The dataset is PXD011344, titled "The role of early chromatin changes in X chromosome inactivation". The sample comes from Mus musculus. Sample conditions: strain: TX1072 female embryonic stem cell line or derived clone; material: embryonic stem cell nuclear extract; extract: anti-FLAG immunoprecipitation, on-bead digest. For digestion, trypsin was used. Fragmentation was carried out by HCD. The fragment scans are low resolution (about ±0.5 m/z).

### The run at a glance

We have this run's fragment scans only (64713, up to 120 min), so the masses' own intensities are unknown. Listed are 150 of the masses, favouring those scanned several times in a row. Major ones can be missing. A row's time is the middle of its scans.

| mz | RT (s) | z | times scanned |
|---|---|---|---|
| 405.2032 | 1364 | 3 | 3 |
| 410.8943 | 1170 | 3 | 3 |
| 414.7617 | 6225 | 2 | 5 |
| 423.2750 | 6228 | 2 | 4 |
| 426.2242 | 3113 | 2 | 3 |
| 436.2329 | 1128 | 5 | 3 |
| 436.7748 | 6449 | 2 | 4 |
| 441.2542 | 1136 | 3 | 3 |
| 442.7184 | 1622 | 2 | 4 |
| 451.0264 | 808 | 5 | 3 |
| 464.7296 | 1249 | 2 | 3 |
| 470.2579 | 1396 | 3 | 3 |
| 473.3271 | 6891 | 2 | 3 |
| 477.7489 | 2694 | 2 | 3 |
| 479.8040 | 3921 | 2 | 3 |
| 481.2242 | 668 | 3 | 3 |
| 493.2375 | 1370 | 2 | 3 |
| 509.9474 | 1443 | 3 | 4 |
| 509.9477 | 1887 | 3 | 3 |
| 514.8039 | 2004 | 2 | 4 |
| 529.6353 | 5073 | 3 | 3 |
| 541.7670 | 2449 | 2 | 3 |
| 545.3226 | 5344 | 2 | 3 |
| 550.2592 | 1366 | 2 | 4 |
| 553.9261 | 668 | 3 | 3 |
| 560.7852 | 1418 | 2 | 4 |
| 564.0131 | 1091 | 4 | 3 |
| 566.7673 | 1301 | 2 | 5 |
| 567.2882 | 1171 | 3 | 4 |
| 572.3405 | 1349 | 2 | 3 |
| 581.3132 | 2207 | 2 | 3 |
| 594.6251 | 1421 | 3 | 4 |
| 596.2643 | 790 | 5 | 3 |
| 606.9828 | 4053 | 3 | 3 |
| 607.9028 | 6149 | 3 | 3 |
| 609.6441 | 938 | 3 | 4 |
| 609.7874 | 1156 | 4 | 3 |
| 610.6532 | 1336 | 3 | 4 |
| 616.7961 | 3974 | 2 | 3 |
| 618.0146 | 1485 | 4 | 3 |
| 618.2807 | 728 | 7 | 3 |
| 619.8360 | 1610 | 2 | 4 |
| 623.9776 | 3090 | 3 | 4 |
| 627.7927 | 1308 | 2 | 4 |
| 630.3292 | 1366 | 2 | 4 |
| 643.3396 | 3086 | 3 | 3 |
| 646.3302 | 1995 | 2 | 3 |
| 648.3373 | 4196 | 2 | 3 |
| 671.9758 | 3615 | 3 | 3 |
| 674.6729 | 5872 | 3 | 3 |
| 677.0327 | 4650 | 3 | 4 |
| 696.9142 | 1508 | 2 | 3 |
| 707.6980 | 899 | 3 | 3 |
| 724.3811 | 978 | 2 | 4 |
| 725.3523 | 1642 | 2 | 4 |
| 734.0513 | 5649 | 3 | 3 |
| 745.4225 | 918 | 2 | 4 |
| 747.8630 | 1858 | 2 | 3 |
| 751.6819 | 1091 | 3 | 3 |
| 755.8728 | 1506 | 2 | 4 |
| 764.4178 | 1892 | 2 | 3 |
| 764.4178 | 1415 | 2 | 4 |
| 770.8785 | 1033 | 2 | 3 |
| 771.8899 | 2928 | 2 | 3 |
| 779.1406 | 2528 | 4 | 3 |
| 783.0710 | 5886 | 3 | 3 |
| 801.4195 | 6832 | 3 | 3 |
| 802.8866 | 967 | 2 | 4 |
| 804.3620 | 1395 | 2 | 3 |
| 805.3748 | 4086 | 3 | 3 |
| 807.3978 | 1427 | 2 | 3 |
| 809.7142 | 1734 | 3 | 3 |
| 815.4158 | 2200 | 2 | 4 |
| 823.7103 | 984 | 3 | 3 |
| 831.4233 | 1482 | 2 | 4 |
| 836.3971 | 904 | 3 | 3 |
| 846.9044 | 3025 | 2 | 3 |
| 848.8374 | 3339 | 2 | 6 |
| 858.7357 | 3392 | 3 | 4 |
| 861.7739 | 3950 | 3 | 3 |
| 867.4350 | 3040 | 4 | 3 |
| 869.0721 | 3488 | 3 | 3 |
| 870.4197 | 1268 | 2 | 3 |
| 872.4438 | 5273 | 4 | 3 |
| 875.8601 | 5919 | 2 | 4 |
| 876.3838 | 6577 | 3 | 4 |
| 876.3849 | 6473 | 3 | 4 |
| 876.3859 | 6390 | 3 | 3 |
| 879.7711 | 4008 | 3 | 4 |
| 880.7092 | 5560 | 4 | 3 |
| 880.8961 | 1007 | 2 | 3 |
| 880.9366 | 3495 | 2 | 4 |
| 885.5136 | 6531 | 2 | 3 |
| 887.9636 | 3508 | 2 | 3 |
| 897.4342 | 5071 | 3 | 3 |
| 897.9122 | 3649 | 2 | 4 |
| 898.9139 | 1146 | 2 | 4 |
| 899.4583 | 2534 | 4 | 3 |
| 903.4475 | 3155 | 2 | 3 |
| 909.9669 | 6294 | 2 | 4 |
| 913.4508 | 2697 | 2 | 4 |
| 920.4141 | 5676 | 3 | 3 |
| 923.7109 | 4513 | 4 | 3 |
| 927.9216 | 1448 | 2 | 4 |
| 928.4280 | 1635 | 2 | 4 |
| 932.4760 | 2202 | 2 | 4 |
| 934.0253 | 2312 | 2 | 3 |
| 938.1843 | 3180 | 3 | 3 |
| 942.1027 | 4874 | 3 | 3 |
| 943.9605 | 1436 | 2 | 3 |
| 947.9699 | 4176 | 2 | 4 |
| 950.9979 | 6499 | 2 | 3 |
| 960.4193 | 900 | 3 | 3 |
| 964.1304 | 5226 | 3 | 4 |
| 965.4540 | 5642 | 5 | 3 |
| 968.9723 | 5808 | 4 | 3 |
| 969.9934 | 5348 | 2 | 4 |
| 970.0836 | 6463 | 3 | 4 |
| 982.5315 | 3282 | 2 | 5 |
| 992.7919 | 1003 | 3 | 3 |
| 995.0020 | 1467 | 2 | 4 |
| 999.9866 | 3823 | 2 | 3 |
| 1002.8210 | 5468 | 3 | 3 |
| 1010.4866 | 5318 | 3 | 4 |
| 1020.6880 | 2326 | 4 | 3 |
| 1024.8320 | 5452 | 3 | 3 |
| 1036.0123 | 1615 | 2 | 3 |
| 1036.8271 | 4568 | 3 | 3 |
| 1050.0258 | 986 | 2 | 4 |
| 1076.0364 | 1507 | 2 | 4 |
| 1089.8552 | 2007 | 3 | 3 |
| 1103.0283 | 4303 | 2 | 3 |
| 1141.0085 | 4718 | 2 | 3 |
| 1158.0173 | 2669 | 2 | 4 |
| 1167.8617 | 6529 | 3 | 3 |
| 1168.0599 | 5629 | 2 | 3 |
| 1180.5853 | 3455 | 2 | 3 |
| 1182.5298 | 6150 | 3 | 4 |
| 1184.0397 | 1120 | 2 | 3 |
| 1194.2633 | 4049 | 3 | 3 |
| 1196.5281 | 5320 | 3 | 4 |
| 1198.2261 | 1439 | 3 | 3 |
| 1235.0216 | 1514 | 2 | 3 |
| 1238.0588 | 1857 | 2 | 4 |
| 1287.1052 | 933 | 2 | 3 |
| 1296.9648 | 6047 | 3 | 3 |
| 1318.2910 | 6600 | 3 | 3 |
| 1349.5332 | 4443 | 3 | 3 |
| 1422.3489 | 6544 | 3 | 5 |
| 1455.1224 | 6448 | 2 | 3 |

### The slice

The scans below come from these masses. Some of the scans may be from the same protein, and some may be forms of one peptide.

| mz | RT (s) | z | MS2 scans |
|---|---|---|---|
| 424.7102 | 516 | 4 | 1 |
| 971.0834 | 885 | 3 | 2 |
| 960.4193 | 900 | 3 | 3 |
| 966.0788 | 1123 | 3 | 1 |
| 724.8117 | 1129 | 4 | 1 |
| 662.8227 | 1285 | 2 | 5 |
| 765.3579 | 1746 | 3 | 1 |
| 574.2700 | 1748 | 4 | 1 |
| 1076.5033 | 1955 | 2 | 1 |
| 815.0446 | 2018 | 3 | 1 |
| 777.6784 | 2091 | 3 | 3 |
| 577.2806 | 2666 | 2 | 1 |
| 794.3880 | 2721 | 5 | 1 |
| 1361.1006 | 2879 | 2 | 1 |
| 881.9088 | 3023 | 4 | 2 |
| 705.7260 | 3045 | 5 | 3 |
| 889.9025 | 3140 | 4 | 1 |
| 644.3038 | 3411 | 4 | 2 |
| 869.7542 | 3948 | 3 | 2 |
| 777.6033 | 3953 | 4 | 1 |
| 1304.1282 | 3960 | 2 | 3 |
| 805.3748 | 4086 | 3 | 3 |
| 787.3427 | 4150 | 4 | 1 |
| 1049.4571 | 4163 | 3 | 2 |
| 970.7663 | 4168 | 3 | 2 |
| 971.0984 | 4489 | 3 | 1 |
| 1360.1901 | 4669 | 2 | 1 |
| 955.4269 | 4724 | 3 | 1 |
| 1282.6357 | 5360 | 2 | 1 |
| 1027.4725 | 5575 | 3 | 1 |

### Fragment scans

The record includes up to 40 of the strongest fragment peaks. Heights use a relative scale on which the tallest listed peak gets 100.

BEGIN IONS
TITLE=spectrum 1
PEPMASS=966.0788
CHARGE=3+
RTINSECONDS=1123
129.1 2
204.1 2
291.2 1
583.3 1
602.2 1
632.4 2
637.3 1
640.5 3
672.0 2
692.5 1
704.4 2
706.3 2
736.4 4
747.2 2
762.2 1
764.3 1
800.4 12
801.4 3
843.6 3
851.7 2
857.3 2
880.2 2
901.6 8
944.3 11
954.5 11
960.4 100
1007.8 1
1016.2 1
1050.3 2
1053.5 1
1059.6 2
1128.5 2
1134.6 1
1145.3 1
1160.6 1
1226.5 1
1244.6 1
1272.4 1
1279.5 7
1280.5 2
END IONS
Assignment: M(ox)ENCLGDSR(cit)HEAEKPETSENTETSGK (very weak) / M(ox)EN(deam)CLGDSRHEAEKPETSENTETSGK (very weak)
The doubt is over which residue is modified.
Protein: LIM domain and actin-binding protein 1 (Lima1, Q9ERG0), if the peptide is right
Assigned peaks (top candidate):
- 736.4: y7
- 1279.5: y12
- 640.5: y12^2
- 800.4: b14-H2O^2
- 960.4: p-H2O^3
- 1280.5: y12+i

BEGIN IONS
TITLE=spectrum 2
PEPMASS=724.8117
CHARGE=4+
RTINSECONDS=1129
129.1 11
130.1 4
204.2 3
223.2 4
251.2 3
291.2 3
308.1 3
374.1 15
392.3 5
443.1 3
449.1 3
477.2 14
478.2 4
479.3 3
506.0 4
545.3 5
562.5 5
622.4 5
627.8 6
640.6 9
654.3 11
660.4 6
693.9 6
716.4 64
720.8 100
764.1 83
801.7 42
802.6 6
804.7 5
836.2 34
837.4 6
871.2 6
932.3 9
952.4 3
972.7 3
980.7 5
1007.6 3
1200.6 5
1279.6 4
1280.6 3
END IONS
Assignment: M(ox)EN(deam)CLGDSRHEAEKPETSENTETSGK (very weak) / M(ox)ENCLGDSR(cit)HEAEKPETSENTETSGK (very weak) / M(ox)ENCLGDSRHEAEKPETSEN(deam)TETSGK (very weak)
The doubt is over which residue is modified.
Protein: LIM domain and actin-binding protein 1 (Lima1, Q9ERG0), if the peptide is right
Assigned peaks (top candidate):
- 204.2: y2
- 291.2: y3
- 622.4: y6
- 952.4: y9
- 1279.6: y12
- 640.6: y12^2
- 804.7: y15^2
- 764.1: y21^3
- 801.7: y22^3
- 129.1: y1-H2O
- 477.2: b4-H2O
- 374.1: b3-H2O or y4-H2O
- 836.2: y23^3 or b22^3
- 1280.6: y12+i

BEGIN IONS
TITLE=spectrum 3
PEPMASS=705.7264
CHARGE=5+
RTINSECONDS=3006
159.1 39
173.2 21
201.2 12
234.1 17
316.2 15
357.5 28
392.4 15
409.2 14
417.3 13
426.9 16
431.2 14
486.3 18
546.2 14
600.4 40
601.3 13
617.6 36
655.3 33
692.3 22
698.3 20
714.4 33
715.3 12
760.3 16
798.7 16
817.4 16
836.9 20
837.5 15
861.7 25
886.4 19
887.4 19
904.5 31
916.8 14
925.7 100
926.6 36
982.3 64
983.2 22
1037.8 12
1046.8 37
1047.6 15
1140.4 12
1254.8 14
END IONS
Assignment: RLSENNCSLDDWEIGAGHLSSSAFNSEKNESK (strong)
Protein: LIM domain and actin-binding protein 1 (Lima1, Q9ERG0)
Assigned peaks:
- 234.1: y2
- 861.7: y16^2
- 925.7: y18^2
- 617.6: y18^3
- 982.3: y19^2
- 655.3: y19^3
- 1046.8: y20^2
- 698.3: y20^3
- 760.3: y21^3
- 798.7: y22^3
- 1254.8: y23^2
- 836.9: y23^3
- 486.3: b4
- 600.4: b5
- 714.4: b6
- 817.4: b7
- 409.2: b7^2
- 904.5: b8
- 1037.8: y20-H2O^2
- 886.4: b8-H2O
- 159.1: imm(W)
- 601.3: b5+i
- 715.3: b6+i

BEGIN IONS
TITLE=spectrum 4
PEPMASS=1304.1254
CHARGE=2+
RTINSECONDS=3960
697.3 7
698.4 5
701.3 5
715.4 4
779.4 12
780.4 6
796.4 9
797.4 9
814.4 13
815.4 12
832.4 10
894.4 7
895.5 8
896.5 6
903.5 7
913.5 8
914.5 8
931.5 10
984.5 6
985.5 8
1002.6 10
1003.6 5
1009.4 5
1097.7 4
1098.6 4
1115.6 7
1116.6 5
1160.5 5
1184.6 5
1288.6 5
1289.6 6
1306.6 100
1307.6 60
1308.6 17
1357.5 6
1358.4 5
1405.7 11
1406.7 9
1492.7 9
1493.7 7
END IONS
Assignment: VSTTENSLVALSVPAEDDTCNSQVK (strong)
Protein: LIM domain and actin-binding protein 1 (Lima1, Q9ERG0)
Assigned peaks:
- 779.4: y7
- 894.4: y8
- 1009.4: y9
- 1306.6: y12
- 1405.7: y13
- 1492.7: y14
- 1160.5: y22^2
- 832.4: b8
- 931.5: b9
- 1002.6: b10
- 1115.6: b11
- 1288.6: y12-H2O
- 1289.6: y12-NH3
- 701.3: b7-H2O
- 814.4: b8-H2O
- 913.5: b9-H2O
- 984.5: b10-H2O
- 985.5: b10-NH3
- 1097.7: b11-H2O
- 1098.6: b11-NH3
- 1184.6: b12-H2O
- 903.5: a9
- 780.4: y7+i
- 1003.6: b10+i
- 1116.6: b11+i
- 1307.6: y12+i
- 1406.7: y13+i
- 1493.7: y14+i

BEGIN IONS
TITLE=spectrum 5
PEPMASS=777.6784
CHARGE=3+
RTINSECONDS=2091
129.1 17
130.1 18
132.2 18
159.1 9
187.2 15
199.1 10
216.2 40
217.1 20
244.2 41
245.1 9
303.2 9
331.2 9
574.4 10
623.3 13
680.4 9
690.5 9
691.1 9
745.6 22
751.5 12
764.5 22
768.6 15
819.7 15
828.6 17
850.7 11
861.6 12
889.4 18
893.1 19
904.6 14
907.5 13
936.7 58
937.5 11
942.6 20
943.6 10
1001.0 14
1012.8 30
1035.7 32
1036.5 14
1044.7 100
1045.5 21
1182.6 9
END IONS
Assignment: GWSESEQSEEFGGGIATM(ox)ERK (very strong)
Protein: LIM domain and actin-binding protein 1 (Lima1, Q9ERG0)
Assigned peaks:
- 303.2: y2
- 680.4: y5
- 751.5: y6
- 1035.7: y10
- 1182.6: y11
- 764.5: y14^2
- 828.6: y15^2
- 893.1: y16^2
- 936.7: y17^2
- 1001.0: y18^2
- 1044.7: y19^2
- 244.2: b2
- 331.2: b3
- 129.1: y1-H2O
- 130.1: y1-NH3
- 216.2: a2
- 159.1: imm(W)
- 1036.5: y10+i

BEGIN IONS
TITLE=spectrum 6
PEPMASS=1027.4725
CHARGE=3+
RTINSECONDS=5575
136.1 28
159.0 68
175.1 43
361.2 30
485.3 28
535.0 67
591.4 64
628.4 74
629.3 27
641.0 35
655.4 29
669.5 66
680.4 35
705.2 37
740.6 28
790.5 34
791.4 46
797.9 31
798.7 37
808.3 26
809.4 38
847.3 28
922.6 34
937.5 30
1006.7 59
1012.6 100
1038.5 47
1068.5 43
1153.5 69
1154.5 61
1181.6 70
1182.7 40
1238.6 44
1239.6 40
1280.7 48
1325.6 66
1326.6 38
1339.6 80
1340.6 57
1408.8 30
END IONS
Assignment: QEARPEEEVLVGAWFWDTQESTMADR (very strong)
Protein: G-protein coupled receptor-associated sorting protein 1 (Gprasp1, Q5U4C1)
Assigned peaks:
- 175.1: y1
- 361.2: y3
- 680.4: y6
- 809.4: y7
- 937.5: y8
- 1038.5: y9
- 1153.5: y10
- 1339.6: y11
- 485.3: b4
- 1068.5: b9
- 535.0: b9^2
- 1181.6: b10
- 591.4: b10^2
- 1280.7: b11
- 641.0: b11^2
- 669.5: b12^2
- 1408.8: b13
- 705.2: b13^2
- 797.9: b14^2
- 159.0: imm(W)
- 1154.5: y10+i
- 1182.7: b10+i
- 1340.6: y11+i

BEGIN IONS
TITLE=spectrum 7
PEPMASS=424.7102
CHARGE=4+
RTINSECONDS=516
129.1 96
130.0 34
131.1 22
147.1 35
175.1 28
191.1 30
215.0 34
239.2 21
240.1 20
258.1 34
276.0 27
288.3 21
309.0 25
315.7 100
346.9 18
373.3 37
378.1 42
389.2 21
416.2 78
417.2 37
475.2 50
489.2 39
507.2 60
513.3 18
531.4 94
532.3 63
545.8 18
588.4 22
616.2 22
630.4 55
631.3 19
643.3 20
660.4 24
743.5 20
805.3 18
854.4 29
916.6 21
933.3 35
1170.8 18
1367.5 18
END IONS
Assignment: KFQAPAKESCVECQK (very strong)
Protein: LIM domain and actin-binding protein 1 (Lima1, Q9ERG0)
Assigned peaks:
- 147.1: y1
- 378.1: y3
- 507.2: y4
- 276.0: b2
- 475.2: b4
- 643.3: b6
- 545.8: b10^2
- 129.1: y1-H2O
- 489.2: y4-H2O

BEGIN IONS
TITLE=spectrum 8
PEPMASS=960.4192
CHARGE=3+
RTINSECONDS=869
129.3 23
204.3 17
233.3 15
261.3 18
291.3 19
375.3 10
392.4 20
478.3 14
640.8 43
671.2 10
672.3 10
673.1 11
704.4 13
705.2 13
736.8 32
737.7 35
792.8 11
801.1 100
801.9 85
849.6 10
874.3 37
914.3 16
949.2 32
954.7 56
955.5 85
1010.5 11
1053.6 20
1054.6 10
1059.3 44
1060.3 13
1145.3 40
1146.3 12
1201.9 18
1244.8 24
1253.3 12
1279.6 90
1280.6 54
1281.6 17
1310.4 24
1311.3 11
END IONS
Assignment: MENCLGDSRHEAEKPETSENTETSGK (very strong)
Protein: LIM domain and actin-binding protein 1 (Lima1, Q9ERG0)
Assigned peaks:
- 204.3: y2
- 291.3: y3
- 392.4: y4
- 1053.6: y10
- 1279.6: y12
- 704.4: y13^2
- 1059.3: y19^2
- 1145.3: y21^2
- 1201.9: y22^2
- 1253.3: y23^2
- 1310.4: y24^2
- 261.3: b2
- 375.3: b3
- 478.3: b4
- 736.8: b13^2
- 801.1: b14^2
- 849.6: b15^2
- 914.3: b16^2
- 129.3: y1-H2O
- 233.3: a2
- 954.7: p-H2O^3
- 1054.6: y10+i
- 1280.6: y12+i

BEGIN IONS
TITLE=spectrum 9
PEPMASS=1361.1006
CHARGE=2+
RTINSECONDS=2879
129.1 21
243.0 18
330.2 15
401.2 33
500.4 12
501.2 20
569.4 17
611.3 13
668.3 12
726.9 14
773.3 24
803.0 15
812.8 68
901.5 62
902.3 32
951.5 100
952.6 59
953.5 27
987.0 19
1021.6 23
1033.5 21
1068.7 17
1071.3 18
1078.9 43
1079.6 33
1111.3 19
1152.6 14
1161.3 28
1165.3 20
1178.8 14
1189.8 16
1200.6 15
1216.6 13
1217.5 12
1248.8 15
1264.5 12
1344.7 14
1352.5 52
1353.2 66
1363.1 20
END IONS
Assignment: KANSPAGFQPSYGSEEGTNMGSWYR (strong)
Protein: G-protein coupled receptor-associated sorting protein 1 (Gprasp1, Q5U4C1)
Assigned peaks:
- 611.3: y4
- 668.3: y5
- 1071.3: y9
- 1200.6: y10
- 1161.3: y21^2
- 401.2: b4
- 569.4: b6
- 773.3: b8
- 901.5: b9
- 1352.5: p-H2O^2
- 902.3: b9+i

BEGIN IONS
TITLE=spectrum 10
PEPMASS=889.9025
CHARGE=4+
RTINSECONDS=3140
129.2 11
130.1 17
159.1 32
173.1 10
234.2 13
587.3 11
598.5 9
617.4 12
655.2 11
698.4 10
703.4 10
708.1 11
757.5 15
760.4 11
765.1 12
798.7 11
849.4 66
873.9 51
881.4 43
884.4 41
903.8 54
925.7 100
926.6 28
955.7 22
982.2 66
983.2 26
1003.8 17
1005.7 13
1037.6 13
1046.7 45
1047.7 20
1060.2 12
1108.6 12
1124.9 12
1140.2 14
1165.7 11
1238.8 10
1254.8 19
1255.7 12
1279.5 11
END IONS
Assignment: RLSENNC(diox)SLDDWEIGAGHLSSSAFNSEKNESK (very weak)
Protein: LIM domain and actin-binding protein 1 (Lima1, Q9ERG0), if the peptide is right
Assigned peaks:
- 234.2: y2
- 708.1: y13^2
- 598.5: y17^3
- 925.7: y18^2
- 617.4: y18^3
- 982.2: y19^2
- 655.2: y19^3
- 1046.7: y20^2
- 698.4: y20^3
- 760.4: y21^3
- 798.7: y22^3
- 1254.8: y23^2
- 903.8: y25^3
- 849.4: b7
- 1279.5: b11
- 1108.6: b30^3
- 130.1: y1-NH3
- 587.3: y5-H2O
- 1037.6: y20-H2O^2
- 129.2: a1 or y1-H2O
- 159.1: imm(W)

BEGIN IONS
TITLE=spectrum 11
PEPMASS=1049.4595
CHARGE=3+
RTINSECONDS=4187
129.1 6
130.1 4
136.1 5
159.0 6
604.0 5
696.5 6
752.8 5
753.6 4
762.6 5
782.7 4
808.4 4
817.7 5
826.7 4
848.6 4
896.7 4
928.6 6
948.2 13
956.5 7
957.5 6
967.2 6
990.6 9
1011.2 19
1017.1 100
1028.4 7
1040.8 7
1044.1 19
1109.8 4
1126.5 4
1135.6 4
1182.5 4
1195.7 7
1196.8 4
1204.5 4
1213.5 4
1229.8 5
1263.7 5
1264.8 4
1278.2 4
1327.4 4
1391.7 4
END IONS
Assignment: RLSENNCS(ph)LDDWEIGAGHLSSSAFNSEK (weak) / RLS(ph)ENNCSLDDWEIGAGHLSSSAFNSEK (very weak)
The doubt is over which residue is modified.
Protein: LIM domain and actin-binding protein 1 (Lima1, Q9ERG0), if the peptide is right
Assigned peaks (top candidate):
- 956.5: y9
- 604.0: y11^2
- 1263.7: y12
- 1391.7: y14
- 1327.4: b11
- 1229.8: b11-H3PO4
- 990.6: b18-H3PO4^2
- 1213.5: b23-H3PO4^2
- 1017.1: p-H3PO4^3
- 159.0: imm(W)
- 1264.8: y12+i

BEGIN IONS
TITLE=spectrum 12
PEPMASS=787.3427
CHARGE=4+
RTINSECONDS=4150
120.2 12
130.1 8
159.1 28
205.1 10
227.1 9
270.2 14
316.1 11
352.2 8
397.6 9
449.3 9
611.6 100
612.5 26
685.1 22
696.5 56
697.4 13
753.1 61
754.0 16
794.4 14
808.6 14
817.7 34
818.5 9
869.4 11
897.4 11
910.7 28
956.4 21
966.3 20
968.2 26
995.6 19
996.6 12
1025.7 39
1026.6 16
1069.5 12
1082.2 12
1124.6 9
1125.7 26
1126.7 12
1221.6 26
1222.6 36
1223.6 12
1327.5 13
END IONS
Assignment: RLS(ph)ENNCSLDDWEIGAGHLSSSAFNSEK (strong)
Protein: LIM domain and actin-binding protein 1 (Lima1, Q9ERG0)
Assigned peaks:
- 869.4: y8
- 956.4: y9
- 1069.5: y10
- 696.5: y14^2
- 753.1: y15^2
- 817.7: y16^2
- 910.7: y17^2
- 968.2: y18^2
- 1025.7: y19^2
- 1082.2: y20^2
- 1125.7: y21^2
- 270.2: b2
- 794.4: b6
- 397.6: b6^2
- 897.4: b7
- 449.3: b7^2
- 1327.5: b11
- 130.1: y1-NH3
- 808.6: y16-H2O^2
- 966.3: b8-H2O
- 120.2: imm(F)
- 159.1: imm(W)

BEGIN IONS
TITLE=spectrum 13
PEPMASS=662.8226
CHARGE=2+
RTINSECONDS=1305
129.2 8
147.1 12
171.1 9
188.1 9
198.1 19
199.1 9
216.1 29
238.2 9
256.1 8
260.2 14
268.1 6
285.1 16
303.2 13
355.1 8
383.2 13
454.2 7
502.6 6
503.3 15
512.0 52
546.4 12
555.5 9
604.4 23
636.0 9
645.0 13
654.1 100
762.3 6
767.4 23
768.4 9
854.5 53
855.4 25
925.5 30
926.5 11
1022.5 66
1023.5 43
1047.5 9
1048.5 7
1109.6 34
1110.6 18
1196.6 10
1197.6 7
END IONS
Assignment: QSSPASYTNELK (very strong)
Protein: LIM domain and actin-binding protein 1 (Lima1, Q9ERG0)
Assigned peaks:
- 147.1: y1
- 260.2: y2
- 503.3: y4
- 604.4: y5
- 767.4: y6
- 854.5: y7
- 925.5: y8
- 1022.5: y9
- 512.0: y9^2
- 1109.6: y10
- 555.5: y10^2
- 1196.6: y11
- 216.1: b2
- 303.2: b3
- 129.2: y1-H2O
- 502.6: y9-H2O^2
- 546.4: y10-H2O^2
- 198.1: b2-H2O
- 285.1: b3-H2O
- 383.2: b4-NH3
- 454.2: b5-NH3
- 1047.5: b10-H2O
- 188.1: a2
- 654.1: p-H2O^2
- 768.4: y6+i
- 855.4: y7+i
- 926.5: y8+i
- 1023.5: y9+i
- 1110.6: y10+i
- 1197.6: y11+i

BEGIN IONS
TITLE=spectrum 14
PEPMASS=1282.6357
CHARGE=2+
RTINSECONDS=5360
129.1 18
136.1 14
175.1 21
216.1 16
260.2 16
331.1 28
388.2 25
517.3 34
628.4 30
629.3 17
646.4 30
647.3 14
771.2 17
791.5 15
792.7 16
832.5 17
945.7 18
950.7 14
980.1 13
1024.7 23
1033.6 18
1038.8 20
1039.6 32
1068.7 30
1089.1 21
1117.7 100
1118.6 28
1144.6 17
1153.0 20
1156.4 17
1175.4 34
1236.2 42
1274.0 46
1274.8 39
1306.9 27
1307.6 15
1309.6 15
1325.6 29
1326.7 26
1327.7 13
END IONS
Assignment: none found

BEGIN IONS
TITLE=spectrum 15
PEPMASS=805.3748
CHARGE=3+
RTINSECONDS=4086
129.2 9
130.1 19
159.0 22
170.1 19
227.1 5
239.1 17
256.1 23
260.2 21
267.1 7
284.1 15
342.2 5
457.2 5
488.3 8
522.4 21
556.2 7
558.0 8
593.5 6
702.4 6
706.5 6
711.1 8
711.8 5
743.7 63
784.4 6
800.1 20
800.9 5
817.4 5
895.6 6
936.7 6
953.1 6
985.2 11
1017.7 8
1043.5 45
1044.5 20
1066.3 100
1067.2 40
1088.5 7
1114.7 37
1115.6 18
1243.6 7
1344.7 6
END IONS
Assignment: WPPEDDVCKTEAPEDVDLDLK (very strong)
Protein: LIM domain and actin-binding protein 1 (Lima1, Q9ERG0)
Assigned peaks:
- 260.2: y2
- 488.3: y4
- 702.4: y6
- 817.4: y7
- 1043.5: y9
- 522.4: y9^2
- 558.0: y10^2
- 1243.6: y11
- 1344.7: y12
- 895.6: y16^2
- 953.1: y17^2
- 1017.7: y18^2
- 1066.3: y19^2
- 711.1: y19^3
- 1114.7: y20^2
- 743.7: y20^3
- 284.1: b2
- 129.2: y1-H2O
- 130.1: y1-NH3
- 267.1: b2-NH3
- 256.1: a2
- 159.0: imm(W)
- 1044.5: y9+i

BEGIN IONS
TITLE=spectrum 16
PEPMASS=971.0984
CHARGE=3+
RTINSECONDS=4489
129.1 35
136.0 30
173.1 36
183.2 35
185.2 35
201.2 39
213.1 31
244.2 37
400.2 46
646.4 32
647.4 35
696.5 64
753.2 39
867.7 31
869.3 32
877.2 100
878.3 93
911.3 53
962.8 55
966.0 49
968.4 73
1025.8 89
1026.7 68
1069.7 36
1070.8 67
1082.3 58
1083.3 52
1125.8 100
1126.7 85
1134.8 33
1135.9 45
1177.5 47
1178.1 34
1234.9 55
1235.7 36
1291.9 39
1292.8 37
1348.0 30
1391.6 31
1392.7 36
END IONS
Assignment: LSENNCSLDDWEIGAGHLSSSAFN(deam)SEK (very weak) / LSENNCSLDDWEIGAGHLSSSAFNSEK isolated at M+1 (very weak)
The 1 Da shift has two readings: isotope or deamidation.
Protein: LIM domain and actin-binding protein 1 (Lima1, Q9ERG0), if the peptide is right
Assigned peaks (top candidate):
- 696.5: y6
- 1070.8: y10
- 1392.7: y14
- 911.3: y17^2
- 968.4: y18^2
- 646.4: y18^3
- 1177.5: y22^2
- 1234.9: y23^2
- 1291.9: y24^2
- 201.2: b2
- 173.1: a2

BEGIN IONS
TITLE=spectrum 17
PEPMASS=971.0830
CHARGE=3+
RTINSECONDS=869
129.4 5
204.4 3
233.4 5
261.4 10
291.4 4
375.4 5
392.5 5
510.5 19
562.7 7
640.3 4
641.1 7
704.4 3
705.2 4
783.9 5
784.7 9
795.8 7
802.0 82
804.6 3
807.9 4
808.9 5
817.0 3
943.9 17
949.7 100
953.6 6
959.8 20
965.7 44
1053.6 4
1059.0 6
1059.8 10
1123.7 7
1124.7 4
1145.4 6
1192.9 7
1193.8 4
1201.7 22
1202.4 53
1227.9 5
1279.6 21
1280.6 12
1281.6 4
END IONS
Assignment: MENC(diox)LGDSRHEAEKPETSENTETSGK (weak)
Protein: LIM domain and actin-binding protein 1 (Lima1, Q9ERG0), if the peptide is right
Assigned peaks:
- 204.4: y2
- 291.4: y3
- 392.5: y4
- 1053.6: y10
- 1279.6: y12
- 804.6: y15^2
- 1145.4: y21^2
- 1201.7: y22^2
- 261.4: b2
- 510.5: b4
- 817.0: b14^2
- 129.4: y1-H2O
- 1192.9: y22-H2O^2
- 233.4: a2
- 1280.6: y12+i

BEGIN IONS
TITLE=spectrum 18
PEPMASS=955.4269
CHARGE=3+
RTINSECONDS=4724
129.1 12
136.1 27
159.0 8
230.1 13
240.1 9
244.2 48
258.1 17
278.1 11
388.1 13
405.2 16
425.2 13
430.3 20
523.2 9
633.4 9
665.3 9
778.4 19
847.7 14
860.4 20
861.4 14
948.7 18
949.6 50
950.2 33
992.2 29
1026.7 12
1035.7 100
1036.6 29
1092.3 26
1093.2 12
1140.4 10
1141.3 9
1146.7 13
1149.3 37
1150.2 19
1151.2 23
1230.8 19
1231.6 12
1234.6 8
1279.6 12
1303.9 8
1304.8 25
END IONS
Assignment: QEFYNISSSDSEDESGKTPWFWPK (very strong)
Protein: G-protein coupled receptor-associated sorting protein 1 (Gprasp1, Q5U4C1)
Assigned peaks:
- 244.2: y2
- 430.3: y3
- 860.4: y6
- 1146.7: y9
- 847.7: y14^2
- 948.7: y16^2
- 992.2: y17^2
- 1035.7: y18^2
- 1092.3: y19^2
- 1149.3: y20^2
- 1230.8: y21^2
- 1303.9: y22^2
- 258.1: b2
- 405.2: b3
- 129.1: y1-H2O
- 240.1: b2-H2O
- 388.1: b3-NH3
- 665.3: b5-NH3
- 778.4: b6-NH3
- 230.1: a2
- 949.6: p-H2O^3
- 136.1: imm(Y)
- 159.0: imm(W)
- 861.4: y6+i

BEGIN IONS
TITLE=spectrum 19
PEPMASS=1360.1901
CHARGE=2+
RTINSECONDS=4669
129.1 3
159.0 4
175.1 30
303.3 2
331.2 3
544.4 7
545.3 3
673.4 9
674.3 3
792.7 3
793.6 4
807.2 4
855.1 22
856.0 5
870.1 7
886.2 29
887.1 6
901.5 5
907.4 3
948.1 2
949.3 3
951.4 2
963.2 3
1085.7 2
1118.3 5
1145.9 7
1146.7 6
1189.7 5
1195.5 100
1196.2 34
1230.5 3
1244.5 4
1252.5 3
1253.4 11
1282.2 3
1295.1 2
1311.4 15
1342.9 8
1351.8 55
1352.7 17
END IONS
Assignment: SQDVGFWEGEVVRELSVEEQIKR (very strong)
Protein: LIM domain and actin-binding protein 1 (Lima1, Q9ERG0)
Assigned peaks:
- 175.1: y1
- 303.3: y2
- 544.4: y4
- 673.4: y5
- 901.5: y7
- 1230.5: y10
- 886.2: y15^2
- 1145.9: y19^2
- 1195.5: y20^2
- 1252.5: y21^2
- 331.2: b3
- 949.3: b8
- 1118.3: b10-NH3
- 159.0: imm(W)
- 545.3: y4+i
- 674.3: y5+i

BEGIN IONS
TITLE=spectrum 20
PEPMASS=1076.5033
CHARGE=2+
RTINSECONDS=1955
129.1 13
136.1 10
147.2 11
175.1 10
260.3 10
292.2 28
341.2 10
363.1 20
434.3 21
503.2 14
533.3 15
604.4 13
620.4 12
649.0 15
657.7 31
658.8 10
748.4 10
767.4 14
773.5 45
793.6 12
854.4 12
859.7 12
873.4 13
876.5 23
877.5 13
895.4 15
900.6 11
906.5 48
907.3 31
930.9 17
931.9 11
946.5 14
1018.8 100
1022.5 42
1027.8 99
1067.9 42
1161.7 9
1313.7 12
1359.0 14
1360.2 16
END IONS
Compared with scan 13, this peptide measures about 827.36 Da heavier. Recurring here: that scan's y1, y2, y4, y5, y6, y7 and y9.
Assignment: YQAAVSKQSS(ph)PASYTNELK (moderate) / YQAAVSKQS(ph)SPASYTNELK (very weak)
The doubt is over which residue is modified.
Protein: LIM domain and actin-binding protein 1 (Lima1, Q9ERG0)
Assigned peaks (top candidate):
- 147.2: y1
- 260.3: y2
- 503.2: y4
- 604.4: y5
- 767.4: y6
- 854.4: y7
- 1022.5: y9
- 895.4: y16^2
- 930.9: y17^2
- 292.2: b2
- 363.1: b3
- 434.3: b4
- 533.3: b5
- 620.4: b6
- 748.4: b7
- 876.5: b8
- 129.1: y1-H2O
- 946.5: b9-NH3
- 1027.8: p-H3PO4^2
- 1067.9: p-H2O^2
- 877.5: b8+i

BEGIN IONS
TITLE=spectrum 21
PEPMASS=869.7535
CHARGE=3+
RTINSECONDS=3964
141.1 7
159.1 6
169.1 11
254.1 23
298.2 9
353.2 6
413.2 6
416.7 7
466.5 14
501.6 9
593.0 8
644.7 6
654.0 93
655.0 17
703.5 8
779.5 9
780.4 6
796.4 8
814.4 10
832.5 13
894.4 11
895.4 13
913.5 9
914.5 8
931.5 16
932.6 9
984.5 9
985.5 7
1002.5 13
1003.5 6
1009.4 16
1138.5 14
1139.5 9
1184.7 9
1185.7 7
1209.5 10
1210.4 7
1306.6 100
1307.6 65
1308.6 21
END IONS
The same neutral mass as scan 4, in a different charge state and at about the same time. Recurring here: that scan's b8, b9, b10, y7, y8, y9 and y12.
Assignment: VSTTENSLVALSVPAEDDTCNSQVK (strong)
Protein: LIM domain and actin-binding protein 1 (Lima1, Q9ERG0)
Assigned peaks:
- 779.5: y7
- 894.4: y8
- 1009.4: y9
- 1138.5: y10
- 1209.5: y11
- 1306.6: y12
- 654.0: y12^2
- 703.5: y13^2
- 832.5: b8
- 416.7: b8^2
- 931.5: b9
- 1002.5: b10
- 644.7: y12-H2O^2
- 169.1: b2-H2O
- 814.4: b8-H2O
- 913.5: b9-H2O
- 984.5: b10-H2O
- 1184.7: b12-H2O
- 593.0: b12-H2O^2
- 159.1: a2
- 932.6: b9+i
- 1003.5: b10+i
- 1139.5: y10+i
- 1185.7: b12-H2O+i
- 1210.4: y11+i
- 1307.6: y12+i

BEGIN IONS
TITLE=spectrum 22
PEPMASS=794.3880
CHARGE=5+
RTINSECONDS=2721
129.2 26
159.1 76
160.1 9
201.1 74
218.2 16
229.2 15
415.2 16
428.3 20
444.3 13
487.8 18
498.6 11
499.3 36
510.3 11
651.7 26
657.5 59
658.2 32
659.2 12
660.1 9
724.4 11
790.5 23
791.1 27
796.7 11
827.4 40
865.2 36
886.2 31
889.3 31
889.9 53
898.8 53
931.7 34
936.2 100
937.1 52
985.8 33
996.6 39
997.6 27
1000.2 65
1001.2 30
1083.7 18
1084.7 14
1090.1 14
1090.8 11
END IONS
Assignment: DLWASKSDNEETLGRPAQPPNAGESPHSPGVEDAPIAK (strong)
Protein: LIM domain and actin-binding protein 1 (Lima1, Q9ERG0)
Assigned peaks:
- 218.2: y2
- 428.3: y4
- 499.3: y5
- 996.6: y10
- 1083.7: y11
- 985.8: y20^2
- 657.5: y20^3
- 827.4: y25^3
- 865.2: y26^3
- 898.8: y27^3
- 1090.1: y32^3
- 229.2: b2
- 415.2: b3
- 936.2: b17^2
- 1000.2: b18^2
- 129.2: y1-H2O
- 201.1: a2
- 791.1: p-H2O^5
- 159.1: imm(W)
- 997.6: y10+i
- 1084.7: y11+i

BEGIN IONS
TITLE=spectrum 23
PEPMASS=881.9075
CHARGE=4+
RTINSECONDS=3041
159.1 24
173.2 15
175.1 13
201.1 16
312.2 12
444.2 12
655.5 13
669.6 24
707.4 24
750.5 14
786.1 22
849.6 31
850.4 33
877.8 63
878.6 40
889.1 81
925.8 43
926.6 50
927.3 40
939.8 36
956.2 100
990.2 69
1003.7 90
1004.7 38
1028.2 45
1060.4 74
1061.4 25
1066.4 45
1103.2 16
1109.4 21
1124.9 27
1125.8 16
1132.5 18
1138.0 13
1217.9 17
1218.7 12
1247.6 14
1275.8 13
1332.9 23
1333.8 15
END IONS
Assignment: LSENNCSLDDWEIGAGHLSSSAFNSEKNESKR (strong)
Protein: LIM domain and actin-binding protein 1 (Lima1, Q9ERG0)
Assigned peaks:
- 175.1: y1
- 655.5: y11^2
- 786.1: y14^2
- 939.8: y17^2
- 1003.7: y19^2
- 669.6: y19^3
- 1060.4: y20^2
- 707.4: y20^3
- 1124.9: y21^2
- 750.5: y21^3
- 850.4: y23^3
- 1332.9: y24^2
- 889.1: y24^3
- 926.6: y25^3
- 990.2: y27^3
- 1028.2: y28^3
- 1138.0: y31^3
- 201.1: b2
- 444.2: b4
- 312.2: b3-H2O
- 173.2: a2
- 1217.9: y22^2 or b23^2
- 159.1: imm(W)

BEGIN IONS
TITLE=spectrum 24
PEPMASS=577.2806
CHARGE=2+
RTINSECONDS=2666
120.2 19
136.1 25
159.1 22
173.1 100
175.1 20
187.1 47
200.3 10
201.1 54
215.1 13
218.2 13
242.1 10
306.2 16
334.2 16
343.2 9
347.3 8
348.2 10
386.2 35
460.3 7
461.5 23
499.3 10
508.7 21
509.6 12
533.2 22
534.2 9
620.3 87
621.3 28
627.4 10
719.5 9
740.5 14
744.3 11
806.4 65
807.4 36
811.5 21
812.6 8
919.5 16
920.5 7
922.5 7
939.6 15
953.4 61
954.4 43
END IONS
Assignment: SLFWSGEEAK (very strong)
Protein: G-protein coupled receptor-associated sorting protein 1 (Gprasp1, Q5U4C1)
Assigned peaks:
- 218.2: y2
- 347.3: y3
- 533.2: y5
- 620.3: y6
- 806.4: y7
- 953.4: y8
- 201.1: b2
- 348.2: b3
- 534.2: b4
- 173.1: a2
- 120.2: imm(F)
- 159.1: imm(W)
- 954.4: y8+i

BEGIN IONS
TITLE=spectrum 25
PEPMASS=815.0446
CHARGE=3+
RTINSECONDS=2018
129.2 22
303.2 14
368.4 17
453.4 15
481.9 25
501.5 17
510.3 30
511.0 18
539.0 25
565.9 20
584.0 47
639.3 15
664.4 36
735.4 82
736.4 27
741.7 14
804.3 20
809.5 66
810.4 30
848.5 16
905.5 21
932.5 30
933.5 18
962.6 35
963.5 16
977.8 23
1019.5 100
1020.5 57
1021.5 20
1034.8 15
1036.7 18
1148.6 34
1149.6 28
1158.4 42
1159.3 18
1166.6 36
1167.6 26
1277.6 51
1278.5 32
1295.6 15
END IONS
Assignment: KGWSESEQSEEFGGGIATMERK (very strong)
Protein: LIM domain and actin-binding protein 1 (Lima1, Q9ERG0)
Assigned peaks:
- 303.2: y2
- 664.4: y5
- 735.4: y6
- 368.4: y6^2
- 848.5: y7
- 905.5: y8
- 453.4: y8^2
- 962.6: y9
- 481.9: y9^2
- 1166.6: y11
- 584.0: y11^2
- 1295.6: y12
- 1036.7: y19^2
- 1158.4: y21^2
- 804.3: b7
- 932.5: b8
- 1148.6: b10
- 1277.6: b11
- 639.3: b11^2
- 741.7: b13^2
- 129.2: y1-H2O
- 510.3: b9^2 or y10^2
- 1019.5: b9 or y10
- 809.5: p-H2O^3
- 736.4: y6+i
- 933.5: b8+i
- 963.5: y9+i
- 1149.6: b10+i
- 1167.6: y11+i
- 1278.5: b11+i

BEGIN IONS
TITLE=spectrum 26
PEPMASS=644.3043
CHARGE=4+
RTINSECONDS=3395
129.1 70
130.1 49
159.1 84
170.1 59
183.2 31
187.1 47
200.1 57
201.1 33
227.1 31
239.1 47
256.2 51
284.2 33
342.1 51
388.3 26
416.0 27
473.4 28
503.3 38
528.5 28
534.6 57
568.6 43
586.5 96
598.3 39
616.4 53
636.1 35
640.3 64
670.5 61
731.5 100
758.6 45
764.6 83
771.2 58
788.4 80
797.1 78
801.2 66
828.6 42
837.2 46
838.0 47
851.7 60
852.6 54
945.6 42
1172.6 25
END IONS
Assignment: unidentified

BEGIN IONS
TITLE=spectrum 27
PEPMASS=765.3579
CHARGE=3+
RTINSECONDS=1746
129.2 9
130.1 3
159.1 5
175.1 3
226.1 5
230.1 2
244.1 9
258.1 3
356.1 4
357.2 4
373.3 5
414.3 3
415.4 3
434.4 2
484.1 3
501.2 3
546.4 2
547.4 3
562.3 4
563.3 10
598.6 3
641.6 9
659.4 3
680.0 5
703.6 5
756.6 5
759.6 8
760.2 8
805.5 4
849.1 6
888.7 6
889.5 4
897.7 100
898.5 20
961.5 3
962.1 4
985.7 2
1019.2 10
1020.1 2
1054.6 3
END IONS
Assignment: WADKPSGSPSFWNRDEASTR (very strong)
Protein: G-protein coupled receptor-associated sorting protein 1 (Gprasp1, Q5U4C1)
Assigned peaks:
- 175.1: y1
- 434.4: y4
- 563.3: y5
- 805.5: y14^2
- 849.1: y15^2
- 897.7: y16^2
- 961.5: y17^2
- 1019.2: y18^2
- 1054.6: y19^2
- 373.3: b3
- 501.2: b4
- 598.6: b5
- 546.4: y5-NH3
- 230.1: a2
- 641.6: y10^2 or y17^3
- 759.6: p-H2O^3

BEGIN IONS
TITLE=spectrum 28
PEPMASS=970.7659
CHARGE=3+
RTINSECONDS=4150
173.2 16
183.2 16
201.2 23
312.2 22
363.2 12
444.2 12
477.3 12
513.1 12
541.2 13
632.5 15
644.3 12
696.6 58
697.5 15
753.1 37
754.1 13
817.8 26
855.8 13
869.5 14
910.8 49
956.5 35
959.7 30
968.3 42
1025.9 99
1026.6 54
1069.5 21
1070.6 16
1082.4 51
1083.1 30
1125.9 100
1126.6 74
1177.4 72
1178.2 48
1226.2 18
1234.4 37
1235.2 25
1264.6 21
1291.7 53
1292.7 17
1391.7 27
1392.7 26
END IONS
Against scan 23, the neutral mass is about 614.33 Da lighter. The peaks in common include that scan's b2 and b4. Shifted by that mass, divided by the ion's charge: scan 23's y17^2 to 632.5 (y12^2 here), y19^2 to 696.6 (y14^2 here), y20^2 to 753.1 (y15^2 here), y21^2 to 817.8 (y16^2 here), y24^2 to 1025.9 (y19^2 here).
Assignment: LSENNCSLDDWEIGAGHLSSSAFNSEK (very strong)
Protein: LIM domain and actin-binding protein 1 (Lima1, Q9ERG0)
Assigned peaks:
- 363.2: y3
- 477.3: y4
- 869.5: y8
- 956.5: y9
- 1069.5: y10
- 632.5: y12^2
- 1391.7: y14
- 696.6: y14^2
- 753.1: y15^2
- 817.8: y16^2
- 910.8: y17^2
- 968.3: y18^2
- 1025.9: y19^2
- 1082.4: y20^2
- 1125.9: y21^2
- 1177.4: y22^2
- 1234.4: y23^2
- 201.2: b2
- 444.2: b4
- 183.2: b2-H2O
- 312.2: b3-H2O
- 541.2: b5-NH3
- 644.3: b6-NH3
- 173.2: a2
- 1070.6: y10+i
- 1392.7: y14+i

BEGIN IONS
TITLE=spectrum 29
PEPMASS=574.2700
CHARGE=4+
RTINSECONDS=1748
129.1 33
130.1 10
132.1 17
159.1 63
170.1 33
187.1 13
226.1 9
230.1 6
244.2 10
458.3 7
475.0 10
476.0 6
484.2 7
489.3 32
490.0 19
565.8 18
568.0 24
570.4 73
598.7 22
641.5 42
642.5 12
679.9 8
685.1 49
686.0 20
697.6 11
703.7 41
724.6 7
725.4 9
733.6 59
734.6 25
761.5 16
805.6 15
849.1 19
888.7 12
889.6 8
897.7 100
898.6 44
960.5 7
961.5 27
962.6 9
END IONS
Same neutral mass as scan 27, in a different charge state and at about the same time. Recurring here: scan 27's y14^2, y15^2, y16^2 and y17^2.
Assignment: WADKPSGSPSFWNRDEASTR (very strong)
Protein: G-protein coupled receptor-associated sorting protein 1 (Gprasp1, Q5U4C1)
Assigned peaks:
- 475.0: y8^2
- 568.0: y9^2
- 685.1: y11^2
- 733.6: y12^2
- 489.3: y12^3
- 805.6: y14^2
- 849.1: y15^2
- 897.7: y16^2
- 598.7: y16^3
- 961.5: y17^2
- 679.9: y18^3
- 703.7: y19^3
- 187.1: b3^2
- 888.7: y16-H2O^2
- 484.2: b4-NH3
- 230.1: a2
- 641.5: y10^2 or y17^3
- 159.1: imm(W)

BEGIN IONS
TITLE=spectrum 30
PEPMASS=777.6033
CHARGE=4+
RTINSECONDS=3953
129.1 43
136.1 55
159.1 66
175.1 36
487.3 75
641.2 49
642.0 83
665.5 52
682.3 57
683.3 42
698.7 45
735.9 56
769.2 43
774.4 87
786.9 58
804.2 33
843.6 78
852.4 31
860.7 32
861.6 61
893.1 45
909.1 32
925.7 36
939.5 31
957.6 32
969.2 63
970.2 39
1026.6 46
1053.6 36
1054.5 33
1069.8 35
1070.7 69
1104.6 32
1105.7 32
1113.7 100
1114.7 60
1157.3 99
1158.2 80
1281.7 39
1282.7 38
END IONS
Relative to scan 18, the neutral mass is about 243.13 Da heavier. Shifted by that mass, divided by the ion's charge: scan 18's y2 to 487.3 (y4 here), y14^2 to 969.2 (y16^2 here), y17^2 to 1113.7 (y19^2 here), y18^2 to 1157.3 (y20^2 here).
Assignment: QEFYNISSSDSEDESGKTPWFWPKDK (strong)
Protein: G-protein coupled receptor-associated sorting protein 1 (Gprasp1, Q5U4C1)
Assigned peaks:
- 487.3: y4
- 925.7: y15^2
- 969.2: y16^2
- 1026.6: y17^2
- 1113.7: y19^2
- 1157.3: y20^2
- 682.3: b5
- 129.1: y1-H2O
- 136.1: imm(Y)
- 159.1: imm(W)

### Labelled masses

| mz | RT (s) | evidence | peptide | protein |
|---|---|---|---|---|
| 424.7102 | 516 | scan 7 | KFQAPAKESCVECQK | Lima1 |
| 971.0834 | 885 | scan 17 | MENC(diox)LGDSRHEAEKPETSENTETSGK (only a guess) | Lima1, if the peptide is right |
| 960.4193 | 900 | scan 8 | MENCLGDSRHEAEKPETSENTETSGK | Lima1 |
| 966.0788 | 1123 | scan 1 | M(ox)ENCLGDSR(cit)HEAEKPETSENTETSGK (only a guess) | Lima1, if the peptide is right |
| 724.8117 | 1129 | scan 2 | M(ox)EN(deam)CLGDSRHEAEKPETSENTETSGK (only a guess) | Lima1, if the peptide is right |
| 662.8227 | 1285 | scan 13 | QSSPASYTNELK | Lima1 |
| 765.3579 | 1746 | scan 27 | WADKPSGSPSFWNRDEASTR | Gprasp1 |
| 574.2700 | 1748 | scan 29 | WADKPSGSPSFWNRDEASTR | Gprasp1 |
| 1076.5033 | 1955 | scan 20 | YQAAVSKQSS(ph)PASYTNELK (site uncertain) | Lima1 |
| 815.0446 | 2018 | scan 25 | KGWSESEQSEEFGGGIATMERK | Lima1 |
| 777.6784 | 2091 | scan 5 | GWSESEQSEEFGGGIATM(ox)ERK | Lima1 |
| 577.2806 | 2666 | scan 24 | SLFWSGEEAK | Gprasp1 |
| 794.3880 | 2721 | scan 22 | DLWASKSDNEETLGRPAQPPNAGESPHSPGVEDAPIAK | Lima1 |
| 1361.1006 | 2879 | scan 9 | KANSPAGFQPSYGSEEGTNMGSWYR | Gprasp1 |
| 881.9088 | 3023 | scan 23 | LSENNCSLDDWEIGAGHLSSSAFNSEKNESKR | Lima1 |
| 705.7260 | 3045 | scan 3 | RLSENNCSLDDWEIGAGHLSSSAFNSEKNESK | Lima1 |
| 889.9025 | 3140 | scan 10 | RLSENNC(diox)SLDDWEIGAGHLSSSAFNSEKNESK (only a guess) | Lima1, if the peptide is right |
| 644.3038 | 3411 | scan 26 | unassigned | - |
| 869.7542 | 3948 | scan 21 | VSTTENSLVALSVPAEDDTCNSQVK | Lima1 |
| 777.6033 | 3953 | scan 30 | QEFYNISSSDSEDESGKTPWFWPKDK | Gprasp1 |
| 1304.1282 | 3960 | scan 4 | VSTTENSLVALSVPAEDDTCNSQVK | Lima1 |
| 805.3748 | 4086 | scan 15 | WPPEDDVCKTEAPEDVDLDLK | Lima1 |
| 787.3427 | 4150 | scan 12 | RLS(ph)ENNCSLDDWEIGAGHLSSSAFNSEK | Lima1 |
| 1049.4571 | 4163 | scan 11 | RLSENNCS(ph)LDDWEIGAGHLSSSAFNSEK (only a guess) | Lima1, if the peptide is right |
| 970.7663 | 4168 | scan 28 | LSENNCSLDDWEIGAGHLSSSAFNSEK | Lima1 |
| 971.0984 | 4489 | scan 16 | LSENNCSLDDWEIGAGHLSSSAFN(deam)SEK (only a guess) | Lima1, if the peptide is right |
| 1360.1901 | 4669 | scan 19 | SQDVGFWEGEVVRELSVEEQIKR | Lima1 |
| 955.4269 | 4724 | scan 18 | QEFYNISSSDSEDESGKTPWFWPK | Gprasp1 |
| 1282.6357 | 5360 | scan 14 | unassigned | - |
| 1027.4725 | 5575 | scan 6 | QEARPEEEVLVGAWFWDTQESTMADR | Gprasp1 |

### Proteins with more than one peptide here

- Scans 3, 4, 5, 7, 8, 12, 13, 15, 19, 20, 21, 22, 23, 25 and 28: 14 peptides of LIM domain and actin-binding protein 1 (Lima1, Q9ERG0). These scans cover residues 161-186, 223-255, 274-292, 323-347, 379-393, 461-498, 554-574, 612-633 and 720-742 of its 753 residues. Scans 1, 2, 10, 11, 16 and 17 may belong here too.
- Scans 6, 9, 18, 24, 27, 29 and 30: 6 peptides of G-protein coupled receptor-associated sorting protein 1 (Gprasp1, Q5U4C1). These scans cover residues 150-174, 191-210, 241-266, 305-314 and 393-418 of its 1347 residues.